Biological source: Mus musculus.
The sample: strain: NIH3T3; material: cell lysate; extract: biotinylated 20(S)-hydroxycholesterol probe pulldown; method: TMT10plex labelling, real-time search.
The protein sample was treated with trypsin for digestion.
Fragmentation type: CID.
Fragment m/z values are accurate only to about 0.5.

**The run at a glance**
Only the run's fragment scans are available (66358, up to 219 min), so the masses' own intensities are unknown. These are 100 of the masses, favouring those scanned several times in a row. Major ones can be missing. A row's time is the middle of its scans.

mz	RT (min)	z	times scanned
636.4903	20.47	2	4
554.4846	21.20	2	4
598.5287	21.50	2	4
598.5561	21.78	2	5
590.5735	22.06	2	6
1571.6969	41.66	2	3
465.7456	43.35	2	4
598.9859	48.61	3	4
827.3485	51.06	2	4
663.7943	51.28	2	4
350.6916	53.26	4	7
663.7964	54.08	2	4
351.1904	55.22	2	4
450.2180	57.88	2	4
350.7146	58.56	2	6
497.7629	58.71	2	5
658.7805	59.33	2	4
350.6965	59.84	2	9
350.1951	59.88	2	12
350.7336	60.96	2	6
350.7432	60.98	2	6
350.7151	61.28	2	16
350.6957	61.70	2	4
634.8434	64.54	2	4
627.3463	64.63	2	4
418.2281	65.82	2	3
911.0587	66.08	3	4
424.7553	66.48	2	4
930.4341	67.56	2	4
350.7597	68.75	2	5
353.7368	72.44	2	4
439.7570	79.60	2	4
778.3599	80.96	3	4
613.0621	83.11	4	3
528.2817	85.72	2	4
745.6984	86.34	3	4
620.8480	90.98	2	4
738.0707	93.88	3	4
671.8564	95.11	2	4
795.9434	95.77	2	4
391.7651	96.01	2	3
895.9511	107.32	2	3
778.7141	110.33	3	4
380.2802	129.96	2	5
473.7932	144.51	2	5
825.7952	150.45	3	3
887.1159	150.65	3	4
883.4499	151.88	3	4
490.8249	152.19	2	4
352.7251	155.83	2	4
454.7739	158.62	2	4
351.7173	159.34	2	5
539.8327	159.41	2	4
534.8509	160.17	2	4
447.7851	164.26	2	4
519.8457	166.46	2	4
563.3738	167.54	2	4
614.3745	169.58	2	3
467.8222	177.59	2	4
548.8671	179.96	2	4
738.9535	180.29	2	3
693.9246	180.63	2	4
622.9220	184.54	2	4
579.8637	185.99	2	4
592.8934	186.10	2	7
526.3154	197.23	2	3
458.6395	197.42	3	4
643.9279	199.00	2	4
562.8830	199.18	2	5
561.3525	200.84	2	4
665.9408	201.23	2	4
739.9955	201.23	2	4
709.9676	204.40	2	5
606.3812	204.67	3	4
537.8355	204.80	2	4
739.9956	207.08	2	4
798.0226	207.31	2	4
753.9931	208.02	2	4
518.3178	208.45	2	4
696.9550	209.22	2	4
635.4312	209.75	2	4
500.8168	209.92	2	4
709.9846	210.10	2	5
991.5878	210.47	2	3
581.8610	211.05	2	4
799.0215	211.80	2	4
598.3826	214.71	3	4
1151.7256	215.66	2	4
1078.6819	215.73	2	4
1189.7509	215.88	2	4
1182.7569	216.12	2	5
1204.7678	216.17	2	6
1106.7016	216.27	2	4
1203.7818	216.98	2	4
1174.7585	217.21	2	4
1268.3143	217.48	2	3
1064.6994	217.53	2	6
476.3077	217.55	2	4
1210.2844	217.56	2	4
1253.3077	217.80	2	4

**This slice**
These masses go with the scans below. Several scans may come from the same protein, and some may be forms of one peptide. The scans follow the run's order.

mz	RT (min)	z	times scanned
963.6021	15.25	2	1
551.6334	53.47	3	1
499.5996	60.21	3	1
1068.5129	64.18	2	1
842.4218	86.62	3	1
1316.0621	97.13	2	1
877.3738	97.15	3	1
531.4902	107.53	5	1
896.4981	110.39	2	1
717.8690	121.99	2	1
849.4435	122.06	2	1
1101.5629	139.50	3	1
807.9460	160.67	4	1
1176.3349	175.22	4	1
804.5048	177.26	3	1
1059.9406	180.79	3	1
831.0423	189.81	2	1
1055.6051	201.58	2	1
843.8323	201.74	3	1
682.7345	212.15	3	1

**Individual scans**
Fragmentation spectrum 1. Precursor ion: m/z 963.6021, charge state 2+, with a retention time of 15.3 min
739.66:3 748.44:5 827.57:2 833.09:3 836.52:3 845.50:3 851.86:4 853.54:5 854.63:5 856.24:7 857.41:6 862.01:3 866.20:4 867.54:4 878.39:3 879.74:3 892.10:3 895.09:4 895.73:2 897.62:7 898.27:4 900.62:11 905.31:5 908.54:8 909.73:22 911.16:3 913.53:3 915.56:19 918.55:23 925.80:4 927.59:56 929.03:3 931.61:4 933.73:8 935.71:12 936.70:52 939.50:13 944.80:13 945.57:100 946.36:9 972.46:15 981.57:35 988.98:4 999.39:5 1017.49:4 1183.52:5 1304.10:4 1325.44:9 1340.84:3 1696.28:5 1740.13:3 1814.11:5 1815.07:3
Peak assignments: -
Best match: no confident match

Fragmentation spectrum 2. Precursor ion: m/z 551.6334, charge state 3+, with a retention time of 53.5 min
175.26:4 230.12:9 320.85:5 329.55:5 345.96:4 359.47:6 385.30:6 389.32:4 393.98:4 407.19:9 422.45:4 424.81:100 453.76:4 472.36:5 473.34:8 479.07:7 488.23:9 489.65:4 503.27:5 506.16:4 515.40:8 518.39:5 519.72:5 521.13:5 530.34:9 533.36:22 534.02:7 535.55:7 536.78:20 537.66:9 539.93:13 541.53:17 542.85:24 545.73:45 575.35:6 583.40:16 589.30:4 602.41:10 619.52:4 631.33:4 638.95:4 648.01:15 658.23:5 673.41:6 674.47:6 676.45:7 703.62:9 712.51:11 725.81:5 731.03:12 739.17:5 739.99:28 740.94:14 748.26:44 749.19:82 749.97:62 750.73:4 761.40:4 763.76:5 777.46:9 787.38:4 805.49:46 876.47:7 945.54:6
Peak assignments: 175.26 y1, 424.81 y6++, 473.34 b7-H2O++, 488.23 b2, 539.93 y8++, 545.73 precursor-H2O+++, 575.35 b3, 583.40 y9++, 602.41 y3-NH3, 619.52 y3, 648.01 y10++, 673.41 y4-NH3, 676.45 b4, 731.03 b10-H2O++, 739.99 b10++, 777.46 y5, 787.38 b5-H2O, 805.49 b5, 876.47 b6
Best match: (tmt)-EESTEASASK(tmt)R - 99%
From: Signal peptide peptidase (Hm13, Q9D8V0)

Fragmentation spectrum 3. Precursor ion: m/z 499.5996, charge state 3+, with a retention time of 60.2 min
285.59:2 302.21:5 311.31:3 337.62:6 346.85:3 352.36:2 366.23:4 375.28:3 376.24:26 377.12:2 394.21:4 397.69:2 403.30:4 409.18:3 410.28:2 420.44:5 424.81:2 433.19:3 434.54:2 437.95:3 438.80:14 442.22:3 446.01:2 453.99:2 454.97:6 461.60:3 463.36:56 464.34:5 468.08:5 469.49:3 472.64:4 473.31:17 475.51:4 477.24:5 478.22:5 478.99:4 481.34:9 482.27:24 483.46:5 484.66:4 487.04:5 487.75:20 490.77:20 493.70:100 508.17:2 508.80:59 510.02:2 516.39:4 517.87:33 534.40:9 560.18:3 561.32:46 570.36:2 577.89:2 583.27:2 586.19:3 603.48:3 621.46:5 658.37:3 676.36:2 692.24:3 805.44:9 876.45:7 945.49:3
Against scan 2, this peptide measures about 156.10 Da lighter. Recurring here: scan 2's b4, b5 and b6. Shifted by that mass, divided by the ion's charge: that scan's y3 to 463.36 (y2 here), y5 to 621.46 (y4 here), y6++ to 346.85 (y5++ here).
Peak assignments: 346.85 y5++, 376.24 y1, 377.12 y1 M+1, 438.80 b6++, 463.36 y2, 464.34 y2 M+1, 473.31 b7-H2O++, 482.27 b7++, 493.70 precursor-H2O+++, 508.80 b8-H2O++, 516.39 y3-H2O, 517.87 b8++, 534.40 y3, 561.32 b9++, 621.46 y4, 658.37 b4-H2O, 676.36 b4, 805.44 b5, 876.45 b6, 945.49 b7-H2O
Best match: (tmt)-EESTEASASK(tmt) - 99%
From: Signal peptide peptidase (Hm13, Q9D8V0)

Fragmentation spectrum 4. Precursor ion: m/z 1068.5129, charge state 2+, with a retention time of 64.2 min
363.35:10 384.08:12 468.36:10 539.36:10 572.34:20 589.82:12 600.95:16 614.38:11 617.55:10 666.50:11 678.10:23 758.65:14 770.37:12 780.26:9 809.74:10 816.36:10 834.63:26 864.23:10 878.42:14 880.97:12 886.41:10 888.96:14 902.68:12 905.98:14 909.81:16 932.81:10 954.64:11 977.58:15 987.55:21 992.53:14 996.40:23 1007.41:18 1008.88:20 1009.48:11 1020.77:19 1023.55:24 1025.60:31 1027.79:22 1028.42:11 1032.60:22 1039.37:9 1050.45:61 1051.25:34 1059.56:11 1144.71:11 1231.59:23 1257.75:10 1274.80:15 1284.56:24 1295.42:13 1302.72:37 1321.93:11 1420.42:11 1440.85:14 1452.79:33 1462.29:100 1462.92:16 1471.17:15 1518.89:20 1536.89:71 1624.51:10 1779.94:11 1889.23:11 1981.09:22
Peak assignments: 363.35 y3, 572.34 a3, 617.55 y12-H2O++, 666.50 y6, 834.63 y8, 992.53 y10, 1027.79 b7-H2O, 1028.42 b7-NH3, 1059.56 precursor-H2O++, 1144.71 b8, 1231.59 b9, 1302.72 b10, 1452.79 b12-H2O, 1518.89 y15-H2O, 1536.89 y15
Best match: (tmt)-QNQPTSC(cam)VSAPASSETSR - 90%
From: E3 SUMO-protein ligase RanBP2 (Ranbp2, Q9ERU9)

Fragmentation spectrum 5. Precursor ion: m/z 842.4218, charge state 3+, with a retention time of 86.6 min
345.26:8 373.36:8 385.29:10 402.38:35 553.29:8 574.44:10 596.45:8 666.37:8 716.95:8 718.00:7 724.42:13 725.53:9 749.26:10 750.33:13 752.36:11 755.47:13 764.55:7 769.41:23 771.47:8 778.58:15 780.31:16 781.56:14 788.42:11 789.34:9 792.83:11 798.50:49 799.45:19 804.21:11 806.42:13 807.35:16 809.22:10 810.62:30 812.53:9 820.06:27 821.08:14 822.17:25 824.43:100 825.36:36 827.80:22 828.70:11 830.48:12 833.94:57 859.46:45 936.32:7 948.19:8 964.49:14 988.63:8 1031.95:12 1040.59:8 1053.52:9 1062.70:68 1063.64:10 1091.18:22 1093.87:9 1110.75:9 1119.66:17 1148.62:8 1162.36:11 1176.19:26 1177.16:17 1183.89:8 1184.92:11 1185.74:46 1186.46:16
Peak assignments: 345.26 b1, 385.29 y3-NH3, 402.38 y3, 574.44 y5 or b3, 716.95 y11++, 769.41 b10++, 778.58 b5, 781.56 y12++, 833.94 b11++, 859.46 y8, 948.19 y15++, 964.49 b7, 988.63 y9, 1040.59 y17++, 1062.70 b16++, 1091.18 y18++, 1110.75 b17-H2O++, 1119.66 b17++, 1176.19 b18++
Best match: (tmt)-DTQGFGEESK(tmt)EPSTGDNIR - 99%
From: Small integral membrane protein 7 (Smim7, Q5RKS2)

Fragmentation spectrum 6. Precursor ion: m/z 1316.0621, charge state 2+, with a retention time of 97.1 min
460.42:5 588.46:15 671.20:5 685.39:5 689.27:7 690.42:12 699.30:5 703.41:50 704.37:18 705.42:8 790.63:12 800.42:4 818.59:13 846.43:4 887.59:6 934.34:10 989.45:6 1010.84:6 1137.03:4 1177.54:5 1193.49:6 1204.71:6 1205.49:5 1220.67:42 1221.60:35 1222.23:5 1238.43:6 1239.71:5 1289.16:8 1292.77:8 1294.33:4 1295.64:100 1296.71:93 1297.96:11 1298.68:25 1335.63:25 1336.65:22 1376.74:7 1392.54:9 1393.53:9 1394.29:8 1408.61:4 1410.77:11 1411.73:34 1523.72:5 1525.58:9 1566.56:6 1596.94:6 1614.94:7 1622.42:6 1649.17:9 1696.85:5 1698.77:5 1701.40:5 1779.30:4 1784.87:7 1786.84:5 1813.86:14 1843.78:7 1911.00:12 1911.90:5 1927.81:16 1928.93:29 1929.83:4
Peak assignments: 460.42 b2, 588.46 b3, 685.39 b4-H2O, 689.27 y5, 703.41 b4, 704.37 b4 M+1, 790.63 b5, 800.42 y6-H2O, 818.59 y6, 934.34 b7, 1220.67 b10, 1221.60 b10 M+1, 1238.43 y10, 1295.64 y11, 1296.71 y11 M+1, 1335.63 b11, 1336.65 b11 M+1, 1392.54 b12, 1393.53 y12-NH3, 1410.77 y12, 1525.58 y13, 1596.94 b14, 1696.85 y15, 1784.87 a16, 1927.81 y18
Best match: (tmt)-ETQDSGSGNDDGGFSEEWEAQR as its M+1 isotope - 98%
From: Presenilin-1 (Psen1, P49769)

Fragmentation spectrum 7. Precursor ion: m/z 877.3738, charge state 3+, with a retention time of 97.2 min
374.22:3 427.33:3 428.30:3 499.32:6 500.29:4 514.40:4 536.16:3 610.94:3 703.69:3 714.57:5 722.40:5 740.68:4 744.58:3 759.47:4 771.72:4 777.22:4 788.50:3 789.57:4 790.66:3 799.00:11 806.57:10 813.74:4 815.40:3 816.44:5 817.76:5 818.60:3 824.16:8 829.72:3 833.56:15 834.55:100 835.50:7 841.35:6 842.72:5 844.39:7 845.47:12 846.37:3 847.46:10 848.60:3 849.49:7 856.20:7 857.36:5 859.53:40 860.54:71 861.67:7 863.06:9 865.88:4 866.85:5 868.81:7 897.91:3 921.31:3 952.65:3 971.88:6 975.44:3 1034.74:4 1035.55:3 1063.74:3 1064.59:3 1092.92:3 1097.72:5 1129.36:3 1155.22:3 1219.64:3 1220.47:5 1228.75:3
Peak assignments: 374.22 y3, 799.00 b14++, 833.56 b15-H2O++, 847.46 b6, 848.60 b6 M+1
Best match: (tmt)-ETQDSGSGNDDGGFSEEWEAQR - 90%
From: Presenilin-1 (Psen1, P49769)

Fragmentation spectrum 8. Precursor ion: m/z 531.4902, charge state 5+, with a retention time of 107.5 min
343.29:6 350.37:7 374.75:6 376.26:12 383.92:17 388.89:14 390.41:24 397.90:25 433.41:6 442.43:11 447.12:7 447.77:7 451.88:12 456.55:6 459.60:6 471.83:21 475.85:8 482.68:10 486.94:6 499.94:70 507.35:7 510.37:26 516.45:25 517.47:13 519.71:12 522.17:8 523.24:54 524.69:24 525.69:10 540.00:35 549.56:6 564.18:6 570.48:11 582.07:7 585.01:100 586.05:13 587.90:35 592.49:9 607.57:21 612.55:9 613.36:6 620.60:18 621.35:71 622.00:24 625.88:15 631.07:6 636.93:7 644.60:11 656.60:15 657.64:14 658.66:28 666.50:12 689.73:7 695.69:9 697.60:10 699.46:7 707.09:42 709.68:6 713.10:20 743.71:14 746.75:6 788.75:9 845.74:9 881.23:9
Peak assignments: 343.29 b1, 397.90 b5++, 442.43 b2, 451.88 y7++, 516.45 y8++, 540.00 b8++, 570.48 b3, 585.01 y9++ or b13+++, 587.90 y14+++, 621.35 b9++, 658.66 y10++, 707.09 y11++, 743.71 b11++, 788.75 y12++, 845.74 y13++, 881.23 y14++
Best match: (tmt)-LVQSHVANYPFHERPPTYLR - 99%
From: Lipase maturation factor 2 (Lmf2, Q8C3X8)

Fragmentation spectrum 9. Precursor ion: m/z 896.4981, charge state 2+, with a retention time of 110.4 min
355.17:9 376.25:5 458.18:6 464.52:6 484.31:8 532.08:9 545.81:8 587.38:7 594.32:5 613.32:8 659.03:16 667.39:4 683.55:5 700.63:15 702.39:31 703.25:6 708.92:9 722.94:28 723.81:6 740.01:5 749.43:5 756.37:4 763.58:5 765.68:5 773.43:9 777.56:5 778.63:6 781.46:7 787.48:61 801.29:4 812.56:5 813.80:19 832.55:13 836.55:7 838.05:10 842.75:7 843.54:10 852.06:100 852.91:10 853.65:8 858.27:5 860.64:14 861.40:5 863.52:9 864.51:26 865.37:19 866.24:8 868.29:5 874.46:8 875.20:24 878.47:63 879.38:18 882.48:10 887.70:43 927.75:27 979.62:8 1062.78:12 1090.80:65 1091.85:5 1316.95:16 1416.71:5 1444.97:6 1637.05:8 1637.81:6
Peak assignments: 659.03 b7++, 683.55 b2-NH3, 700.63 b2, 702.39 y6, 703.25 y6 M+1, 722.94 b8++, 787.48 b9++, 813.80 b3, 852.06 b10++, 887.70 precursor-H2O++, 927.75 b4, 979.62 y8, 1062.78 a5, 1090.80 b5, 1091.85 b5 M+1, 1316.95 b7, 1444.97 b8
Best match: (tmt)-K(tmt)ILNYPEQEEA - 99%
From: E3 ubiquitin-protein ligase MARCHF5 (Marchf5, Q3KNM2)

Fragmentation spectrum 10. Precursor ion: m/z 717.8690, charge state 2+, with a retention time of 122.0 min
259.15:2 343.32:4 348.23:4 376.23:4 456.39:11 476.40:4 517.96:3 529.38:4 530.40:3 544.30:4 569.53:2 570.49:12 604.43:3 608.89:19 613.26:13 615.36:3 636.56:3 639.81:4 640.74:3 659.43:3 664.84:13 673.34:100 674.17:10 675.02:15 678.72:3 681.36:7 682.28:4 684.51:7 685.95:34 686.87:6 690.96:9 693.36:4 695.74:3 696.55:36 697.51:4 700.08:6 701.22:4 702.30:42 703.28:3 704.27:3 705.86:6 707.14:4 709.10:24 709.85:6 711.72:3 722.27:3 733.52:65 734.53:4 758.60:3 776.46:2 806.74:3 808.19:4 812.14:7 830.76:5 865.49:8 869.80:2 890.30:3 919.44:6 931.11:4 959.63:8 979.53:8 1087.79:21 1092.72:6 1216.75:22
Relative to scan 9, this peptide measures about 357.26 Da lighter. Recurring here: that scan's y6 and y8. Moved by the same mass: scan 9's b2 to 343.32 (b1 here), b3 to 456.39 (b2 here), b4 to 570.49 (b3 here), b5 to 733.52 (b4 here), b7 to 959.63 (b6 here).
Peak assignments: 343.32 b1, 348.23 y3, 456.39 b2, 476.40 y4, 570.49 b3, 702.30 y6, 703.28 y6 M+1, 709.10 precursor-H2O++, 733.52 b4, 734.53 b4 M+1, 865.49 y7, 959.63 b6, 979.53 y8, 1087.79 b7, 1092.72 y9, 1216.75 b8
Best match: (tmt)-ILNYPEQEEA - 99%
From: E3 ubiquitin-protein ligase MARCHF5 (Marchf5, Q3KNM2)

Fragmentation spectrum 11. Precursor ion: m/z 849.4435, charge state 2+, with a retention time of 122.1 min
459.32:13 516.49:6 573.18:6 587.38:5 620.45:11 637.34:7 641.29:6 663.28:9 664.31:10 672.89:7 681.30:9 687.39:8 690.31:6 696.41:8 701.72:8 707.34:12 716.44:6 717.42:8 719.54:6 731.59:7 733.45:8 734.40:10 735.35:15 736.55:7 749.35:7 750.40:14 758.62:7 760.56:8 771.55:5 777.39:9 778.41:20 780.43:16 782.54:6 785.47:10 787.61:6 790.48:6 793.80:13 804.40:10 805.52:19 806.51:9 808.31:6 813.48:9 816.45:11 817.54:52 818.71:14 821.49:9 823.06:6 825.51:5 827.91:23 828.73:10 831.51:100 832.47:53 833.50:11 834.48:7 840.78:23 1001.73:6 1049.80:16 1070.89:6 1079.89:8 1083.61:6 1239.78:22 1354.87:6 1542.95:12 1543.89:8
Peak assignments: 459.32 b2, 516.49 b3, 587.38 a4, 620.45 y12++, 641.29 y5, 681.30 y6-NH3, 782.54 b6-H2O, 785.47 y7, 840.78 precursor-H2O++, 1083.61 y10, 1239.78 y12, 1354.87 y13
Best match: (tmt)-NDGVGQISGFYVGR - 90%
From: Ferroptosis suppressor protein 1 (Aifm2, Q8BUE4)

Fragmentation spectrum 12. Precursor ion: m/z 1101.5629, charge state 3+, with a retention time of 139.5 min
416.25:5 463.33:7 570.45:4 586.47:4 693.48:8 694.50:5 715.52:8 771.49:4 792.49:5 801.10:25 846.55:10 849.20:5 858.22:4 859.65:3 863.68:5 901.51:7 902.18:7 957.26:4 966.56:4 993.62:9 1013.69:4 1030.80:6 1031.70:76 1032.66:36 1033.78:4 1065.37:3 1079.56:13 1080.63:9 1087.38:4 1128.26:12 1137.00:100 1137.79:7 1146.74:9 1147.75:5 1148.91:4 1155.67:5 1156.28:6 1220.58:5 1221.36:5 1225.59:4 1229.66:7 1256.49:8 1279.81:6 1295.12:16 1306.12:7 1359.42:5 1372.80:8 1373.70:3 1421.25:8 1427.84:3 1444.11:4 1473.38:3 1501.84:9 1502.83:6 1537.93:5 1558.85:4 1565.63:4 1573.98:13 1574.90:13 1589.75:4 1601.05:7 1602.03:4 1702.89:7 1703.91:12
Peak assignments: 416.25 b2, 463.33 y2, 586.47 b4, 693.48 y4, 694.50 y4 M+1, 715.52 b5, 792.49 y5, 801.10 y11++, 846.55 b6, 849.20 y12-H2O++, 858.22 y12++, 863.68 y6, 993.62 b7, 1013.69 y8-H2O, 1030.80 y15++, 1031.70 y8, 1032.66 y8 M+1, 1137.00 b16++, 1146.74 y9, 1147.75 y9 M+1, 1155.67 y17++, 1225.59 b9-H2O, 1295.12 y19++, 1359.42 y20++, 1372.80 b10, 1373.70 b10 M+1, 1501.84 b11, 1502.83 b11 M+1, 1601.05 y11, 1602.03 y11 M+1, 1702.89 b13
Best match: (tmt)-GEVAEMFSYEESNPK(tmt)DPAAVTESK(tmt) - 99%
From: a variant or close relative of Signal peptide peptidase (Hm13, Q9D8V0)

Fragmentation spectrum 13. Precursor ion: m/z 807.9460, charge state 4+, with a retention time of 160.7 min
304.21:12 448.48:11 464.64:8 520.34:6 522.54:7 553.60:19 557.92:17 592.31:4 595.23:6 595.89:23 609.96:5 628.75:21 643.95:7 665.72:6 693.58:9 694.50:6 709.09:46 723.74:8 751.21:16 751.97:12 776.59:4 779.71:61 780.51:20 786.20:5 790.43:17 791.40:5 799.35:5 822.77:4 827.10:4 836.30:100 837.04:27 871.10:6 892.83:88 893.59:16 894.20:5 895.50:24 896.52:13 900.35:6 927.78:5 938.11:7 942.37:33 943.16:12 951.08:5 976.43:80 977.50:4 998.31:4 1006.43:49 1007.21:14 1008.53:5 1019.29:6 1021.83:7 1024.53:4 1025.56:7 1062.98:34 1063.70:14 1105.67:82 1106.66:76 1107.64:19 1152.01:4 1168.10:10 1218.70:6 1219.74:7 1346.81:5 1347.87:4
Peak assignments: 304.21 y2, 448.48 y7++, 464.64 b4++, 522.54 b5++, 553.60 y9++, 643.95 b7++, 693.58 b8++, 751.21 b9++, 779.71 b10++ or y13++, 836.30 y14++ or b11++, 892.83 b12++, 895.50 y7, 896.52 y7 M+1, 942.37 b13++, 1006.43 b14++, 1008.53 y8, 1025.56 b5-H2O, 1062.98 b15++, 1105.67 y9, 1168.10 b17++, 1218.70 y10, 1346.81 y11, 1347.87 y11 M+1
Best match: (tmt)-K(tmt)LNNDENVDGLLVQLPLPEHIDER - 99%
From: Bifunctional methylenetetrahydrofolate dehydrogenase/cyclohydrolase, mitochondrial (Mthfd2, P18155)

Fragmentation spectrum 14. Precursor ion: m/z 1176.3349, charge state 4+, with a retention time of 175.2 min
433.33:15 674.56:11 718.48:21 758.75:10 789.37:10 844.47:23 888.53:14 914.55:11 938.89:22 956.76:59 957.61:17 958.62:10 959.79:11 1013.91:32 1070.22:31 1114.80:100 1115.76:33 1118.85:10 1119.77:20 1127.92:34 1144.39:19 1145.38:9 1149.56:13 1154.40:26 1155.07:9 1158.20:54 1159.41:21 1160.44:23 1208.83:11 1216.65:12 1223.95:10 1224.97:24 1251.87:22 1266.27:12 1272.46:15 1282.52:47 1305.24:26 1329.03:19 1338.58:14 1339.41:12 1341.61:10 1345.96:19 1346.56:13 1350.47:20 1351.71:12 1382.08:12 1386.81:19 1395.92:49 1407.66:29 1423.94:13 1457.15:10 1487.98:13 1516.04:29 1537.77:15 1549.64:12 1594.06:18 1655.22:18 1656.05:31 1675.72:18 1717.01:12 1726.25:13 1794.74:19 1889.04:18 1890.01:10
Peak assignments: 433.33 y2, 674.56 b4, 718.48 y4, 758.75 y11++, 789.37 y5, 844.47 b6, 888.53 y6, 956.76 y15++, 1013.91 b18++, 1070.22 b19++, 1114.80 y8, 1115.76 y8 M+1, 1118.85 b20-H2O++, 1127.92 b20++, 1216.65 b9, 1251.87 y9, 1282.52 y20++, 1345.96 b10, 1395.92 b24++, 1407.66 y22++, 1516.04 y11, 1537.77 b27++, 1675.72 b29++, 1726.25 b30++, 1889.04 b17, 1890.01 b17 M+1
Best match: (tmt)-AEDEGIIC(cam)VEGMAGGAVHIDYN(deam)C(cam)VPSVIYTHPEVAWVGK(tmt) - 85%
From: Dihydrolipoyl dehydrogenase, mitochondrial (Dld, O08749)

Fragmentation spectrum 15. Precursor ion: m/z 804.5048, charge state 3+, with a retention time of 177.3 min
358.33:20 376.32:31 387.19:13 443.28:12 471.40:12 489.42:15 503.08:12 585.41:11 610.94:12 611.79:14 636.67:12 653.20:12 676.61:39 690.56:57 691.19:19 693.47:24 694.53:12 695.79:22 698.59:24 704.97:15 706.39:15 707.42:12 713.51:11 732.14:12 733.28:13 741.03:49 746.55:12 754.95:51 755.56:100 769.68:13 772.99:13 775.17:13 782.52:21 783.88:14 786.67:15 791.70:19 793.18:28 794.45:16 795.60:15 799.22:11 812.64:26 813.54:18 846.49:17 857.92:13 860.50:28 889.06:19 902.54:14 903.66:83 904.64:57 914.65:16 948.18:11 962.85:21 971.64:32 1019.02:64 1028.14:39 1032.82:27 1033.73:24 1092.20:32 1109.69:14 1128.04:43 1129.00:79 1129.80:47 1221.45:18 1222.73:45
Peak assignments: 358.33 b1, 376.32 y1, 471.40 b2, 489.42 y2, 503.08 b7-H2O++, 585.41 b3, 636.67 y3, 690.56 b8++, 693.47 y4, 694.53 y4 M+1, 695.79 y8++, 698.59 b4, 754.95 b9++, 812.64 b5, 857.92 y11++, 860.50 b11++, 903.66 y6, 904.64 y6 M+1, 1019.02 b14++, 1032.82 y7
Best match: (tmt)-QINLNPLK(tmt)EPLGFIK(tmt) - 99%
From: Synaptophysin-like protein 1 (Sypl1, O09117)

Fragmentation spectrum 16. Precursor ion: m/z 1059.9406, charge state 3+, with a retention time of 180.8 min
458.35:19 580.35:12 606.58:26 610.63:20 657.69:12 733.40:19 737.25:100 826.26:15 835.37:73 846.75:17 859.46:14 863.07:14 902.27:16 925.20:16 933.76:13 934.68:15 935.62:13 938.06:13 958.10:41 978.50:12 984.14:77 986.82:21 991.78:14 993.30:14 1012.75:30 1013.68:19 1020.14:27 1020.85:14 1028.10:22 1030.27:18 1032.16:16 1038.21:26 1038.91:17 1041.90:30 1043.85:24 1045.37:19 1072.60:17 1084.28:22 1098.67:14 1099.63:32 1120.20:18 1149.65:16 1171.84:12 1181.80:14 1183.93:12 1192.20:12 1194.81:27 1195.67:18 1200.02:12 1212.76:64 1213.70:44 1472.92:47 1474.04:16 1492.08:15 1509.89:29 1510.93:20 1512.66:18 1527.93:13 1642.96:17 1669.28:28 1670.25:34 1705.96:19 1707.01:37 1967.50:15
Peak assignments: 606.58 b3, 737.25 y9++, 826.26 y11-H2O++, 835.37 y11++, 846.75 y3, 902.27 b14++, 933.76 y4, 1012.75 b6, 1013.68 b6 M+1, 1099.63 b7, 1194.81 b8-H2O, 1195.67 b8-H2O M+1, 1212.76 b8, 1213.70 b8 M+1, 1472.92 y9, 1474.04 y9 M+1, 1509.89 b11, 1510.93 b11 M+1, 1669.28 y11, 1670.25 y11 M+1, 1705.96 b13
Best match: (tmt)-TFQYQDSLPSLPVPALEESLK(tmt)K(tmt) - 99%
From: Peroxisomal carnitine O-octanoyltransferase (Crot, Q9DC50)

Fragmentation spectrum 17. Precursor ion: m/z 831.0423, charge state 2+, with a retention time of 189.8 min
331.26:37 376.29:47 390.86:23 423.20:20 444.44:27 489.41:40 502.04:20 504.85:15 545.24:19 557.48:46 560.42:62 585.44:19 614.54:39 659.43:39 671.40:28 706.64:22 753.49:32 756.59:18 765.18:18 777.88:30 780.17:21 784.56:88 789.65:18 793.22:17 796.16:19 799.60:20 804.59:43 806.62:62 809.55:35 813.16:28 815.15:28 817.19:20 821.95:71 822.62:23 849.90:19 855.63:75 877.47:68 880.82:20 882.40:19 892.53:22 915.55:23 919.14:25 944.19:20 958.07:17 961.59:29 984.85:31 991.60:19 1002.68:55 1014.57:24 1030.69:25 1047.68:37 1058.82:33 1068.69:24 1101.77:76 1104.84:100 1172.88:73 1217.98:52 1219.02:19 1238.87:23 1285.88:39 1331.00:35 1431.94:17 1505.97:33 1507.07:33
Peak assignments: 331.26 b1, 376.29 y1, 444.44 b2, 489.41 y2, 557.48 b3, 560.42 y3, 614.54 b4, 659.43 y4, 671.40 b5, 756.59 a6, 784.56 b6, 789.65 y5-NH3, 806.62 y5, 821.95 precursor-H2O++, 855.63 b7, 877.47 y6, 1002.68 b8, 1030.69 y8-NH3, 1047.68 y8, 1101.77 b9, 1104.84 y9, 1172.88 b10, 1217.98 y10, 1219.02 y10 M+1, 1285.88 b11, 1331.00 y11
Best match: (tmt)-TILGGIAFVAIK(tmt) - 99%
From: E3 ubiquitin-protein ligase MARCHF5 (Marchf5, Q3KNM2)

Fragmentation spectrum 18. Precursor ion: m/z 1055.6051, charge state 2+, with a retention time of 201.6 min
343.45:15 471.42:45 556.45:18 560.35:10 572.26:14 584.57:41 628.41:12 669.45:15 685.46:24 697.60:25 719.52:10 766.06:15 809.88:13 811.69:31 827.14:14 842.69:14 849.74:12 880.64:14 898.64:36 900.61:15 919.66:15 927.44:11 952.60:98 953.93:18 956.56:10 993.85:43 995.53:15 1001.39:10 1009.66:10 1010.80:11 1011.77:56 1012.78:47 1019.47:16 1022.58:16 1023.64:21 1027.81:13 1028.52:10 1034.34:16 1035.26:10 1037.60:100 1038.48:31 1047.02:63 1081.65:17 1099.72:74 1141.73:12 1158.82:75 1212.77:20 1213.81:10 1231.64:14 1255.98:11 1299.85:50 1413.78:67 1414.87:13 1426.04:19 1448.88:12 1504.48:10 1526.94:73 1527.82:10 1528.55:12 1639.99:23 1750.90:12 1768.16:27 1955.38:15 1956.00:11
Peak assignments: 343.45 b1, 471.42 b2, 556.45 a3, 584.57 b3, 628.41 y5, 685.46 y6, 697.60 b4, 811.69 b5, 880.64 b6-H2O, 898.64 b6, 952.60 y9, 993.85 b7-H2O, 1011.77 b7, 1047.02 precursor-H2O++, 1081.65 y10-H2O, 1099.72 y10, 1141.73 b8-NH3, 1158.82 b8, 1212.77 y11, 1213.81 y11 M+1, 1255.98 b9, 1299.85 y12, 1413.78 y13, 1414.87 y13 M+1, 1426.04 b11, 1526.94 y14, 1527.82 y14 M+1, 1639.99 y15, 1768.16 y16
Best match: (tmt)-LQILNSIFPGIGC(cam)PVPR - 99%
From: E3 ubiquitin-protein ligase MARCHF5 (Marchf5, Q3KNM2)

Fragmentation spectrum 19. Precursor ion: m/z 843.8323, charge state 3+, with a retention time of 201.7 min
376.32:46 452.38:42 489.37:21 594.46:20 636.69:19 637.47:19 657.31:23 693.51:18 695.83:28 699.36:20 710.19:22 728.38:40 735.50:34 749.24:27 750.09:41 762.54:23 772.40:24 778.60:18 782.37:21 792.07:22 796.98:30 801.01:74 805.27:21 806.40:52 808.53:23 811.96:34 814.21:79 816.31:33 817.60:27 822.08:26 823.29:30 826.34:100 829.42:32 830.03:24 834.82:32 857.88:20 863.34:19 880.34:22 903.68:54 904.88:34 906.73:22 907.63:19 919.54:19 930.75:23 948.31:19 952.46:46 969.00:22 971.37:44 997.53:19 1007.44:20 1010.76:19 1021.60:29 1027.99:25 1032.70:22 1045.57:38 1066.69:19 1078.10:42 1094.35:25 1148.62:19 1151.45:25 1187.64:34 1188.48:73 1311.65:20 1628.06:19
Against scan 15, this peptide measures about 117.98 Da heavier. Shared peaks include that scan's y1, y2, y4, y6, y7 and y11++. Shifted by that mass, divided by the ion's charge: scan 15's b4 to 816.31 (b7 here), b8++ to 749.24 (b11++ here), b9++ to 814.21 (b12++ here), b14++ to 1078.10 (b17++ here).
Peak assignments: 376.32 y1, 452.38 y6++, 489.37 y2, 693.51 y4, 728.38 y15+++, 749.24 b11++, 801.01 y10++ or y17+++, 806.40 y5, 814.21 b12++, 816.31 b7, 857.88 y11++, 903.68 y6, 971.37 y13++, 1027.99 y14++, 1032.70 y7, 1078.10 b17++
Best match: (ac)-SAFQINLNPLK(tmt)EPLGFIK(tmt) - 99%
From: Synaptophysin-like protein 1 (Sypl1, O09117)

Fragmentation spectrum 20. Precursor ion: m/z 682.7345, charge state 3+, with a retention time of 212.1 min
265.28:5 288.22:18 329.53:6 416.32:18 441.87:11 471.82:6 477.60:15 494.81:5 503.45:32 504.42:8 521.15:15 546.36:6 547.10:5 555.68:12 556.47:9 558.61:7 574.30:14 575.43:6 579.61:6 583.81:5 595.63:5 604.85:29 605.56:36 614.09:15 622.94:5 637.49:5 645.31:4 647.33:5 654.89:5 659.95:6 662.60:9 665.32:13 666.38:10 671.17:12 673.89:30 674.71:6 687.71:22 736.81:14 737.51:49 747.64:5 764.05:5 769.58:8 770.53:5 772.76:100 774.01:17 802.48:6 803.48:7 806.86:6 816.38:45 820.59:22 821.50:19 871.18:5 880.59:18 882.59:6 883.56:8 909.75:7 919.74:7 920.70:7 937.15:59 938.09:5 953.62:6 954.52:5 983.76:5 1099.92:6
Peak assignments: 288.22 y2, 416.32 y3, 441.87 b6++, 477.60 b7++, 503.45 y4, 504.42 y4 M+1, 521.15 b8++, 555.68 b9-H2O++, 574.30 y5, 575.43 y5 M+1, 604.85 b10-H2O++, 614.09 b10++, 687.71 b11++, 769.58 b5, 770.53 b5 M+1, 772.76 b13++, 802.48 y7-H2O, 803.48 y7-NH3, 816.38 b14++, 820.59 y7, 882.59 b6, 919.74 y8, 953.62 b7, 954.52 b7 M+1
Best match: (tmt)-NQLLAIASSVFVASQLR - 99%
From: Propionyl-CoA carboxylase alpha chain, mitochondrial (Pcca, Q91ZA3)

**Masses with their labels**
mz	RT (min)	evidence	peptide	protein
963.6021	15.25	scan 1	unlabelled	-
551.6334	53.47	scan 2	(tmt)-EESTEASASK(tmt)R	Hm13
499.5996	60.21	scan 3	(tmt)-EESTEASASK(tmt)	Hm13
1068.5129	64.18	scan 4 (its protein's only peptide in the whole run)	(tmt)-QNQPTSC(cam)VSAPASSETSR	Ranbp2 (rests on one peptide)
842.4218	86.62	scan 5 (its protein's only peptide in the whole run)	(tmt)-DTQGFGEESK(tmt)EPSTGDNIR	Smim7 (rests on one peptide)
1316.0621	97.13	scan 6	(tmt)-ETQDSGSGNDDGGFSEEWEAQR as its M+1 isotope	Psen1
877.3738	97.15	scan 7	(tmt)-ETQDSGSGNDDGGFSEEWEAQR	Psen1
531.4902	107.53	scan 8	(tmt)-LVQSHVANYPFHERPPTYLR	Lmf2
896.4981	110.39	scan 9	(tmt)-K(tmt)ILNYPEQEEA	Marchf5
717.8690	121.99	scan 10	(tmt)-ILNYPEQEEA	Marchf5
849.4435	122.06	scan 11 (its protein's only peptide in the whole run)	(tmt)-NDGVGQISGFYVGR	Aifm2 (rests on one peptide)
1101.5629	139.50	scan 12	(tmt)-GEVAEMFSYEESNPK(tmt)DPAAVTESK(tmt)	a variant or close relative of Hm13
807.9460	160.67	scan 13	(tmt)-K(tmt)LNNDENVDGLLVQLPLPEHIDER	Mthfd2
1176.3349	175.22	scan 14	(tmt)-AEDEGIIC(cam)VEGMAGGAVHIDYN(deam)C(cam)VPSVIYTHPEVAWVGK(tmt)	Dld
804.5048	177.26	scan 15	(tmt)-QINLNPLK(tmt)EPLGFIK(tmt)	Sypl1
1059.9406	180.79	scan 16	(tmt)-TFQYQDSLPSLPVPALEESLK(tmt)K(tmt)	Crot
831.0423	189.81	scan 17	(tmt)-TILGGIAFVAIK(tmt)	Marchf5
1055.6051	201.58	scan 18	(tmt)-LQILNSIFPGIGC(cam)PVPR	Marchf5
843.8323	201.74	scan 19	(ac)-SAFQINLNPLK(tmt)EPLGFIK(tmt)	Sypl1
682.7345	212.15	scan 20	(tmt)-NQLLAIASSVFVASQLR	Pcca

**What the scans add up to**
- Scans 2, 3 and 12: 3 peptides of Signal peptide peptidase (Hm13, Q9D8V0) or of its close relatives.
- Scans 9, 10, 17 and 18: 4 peptides of E3 ubiquitin-protein ligase MARCHF5 (Marchf5, Q3KNM2). These scans cover residues 176-192, 238-249 and 268-278 of its 278 residues.
- Scans 15 and 19: 2 peptides of Synaptophysin-like protein 1 (Sypl1, O09117). These scans cover residues 20-37 of its 261 residues.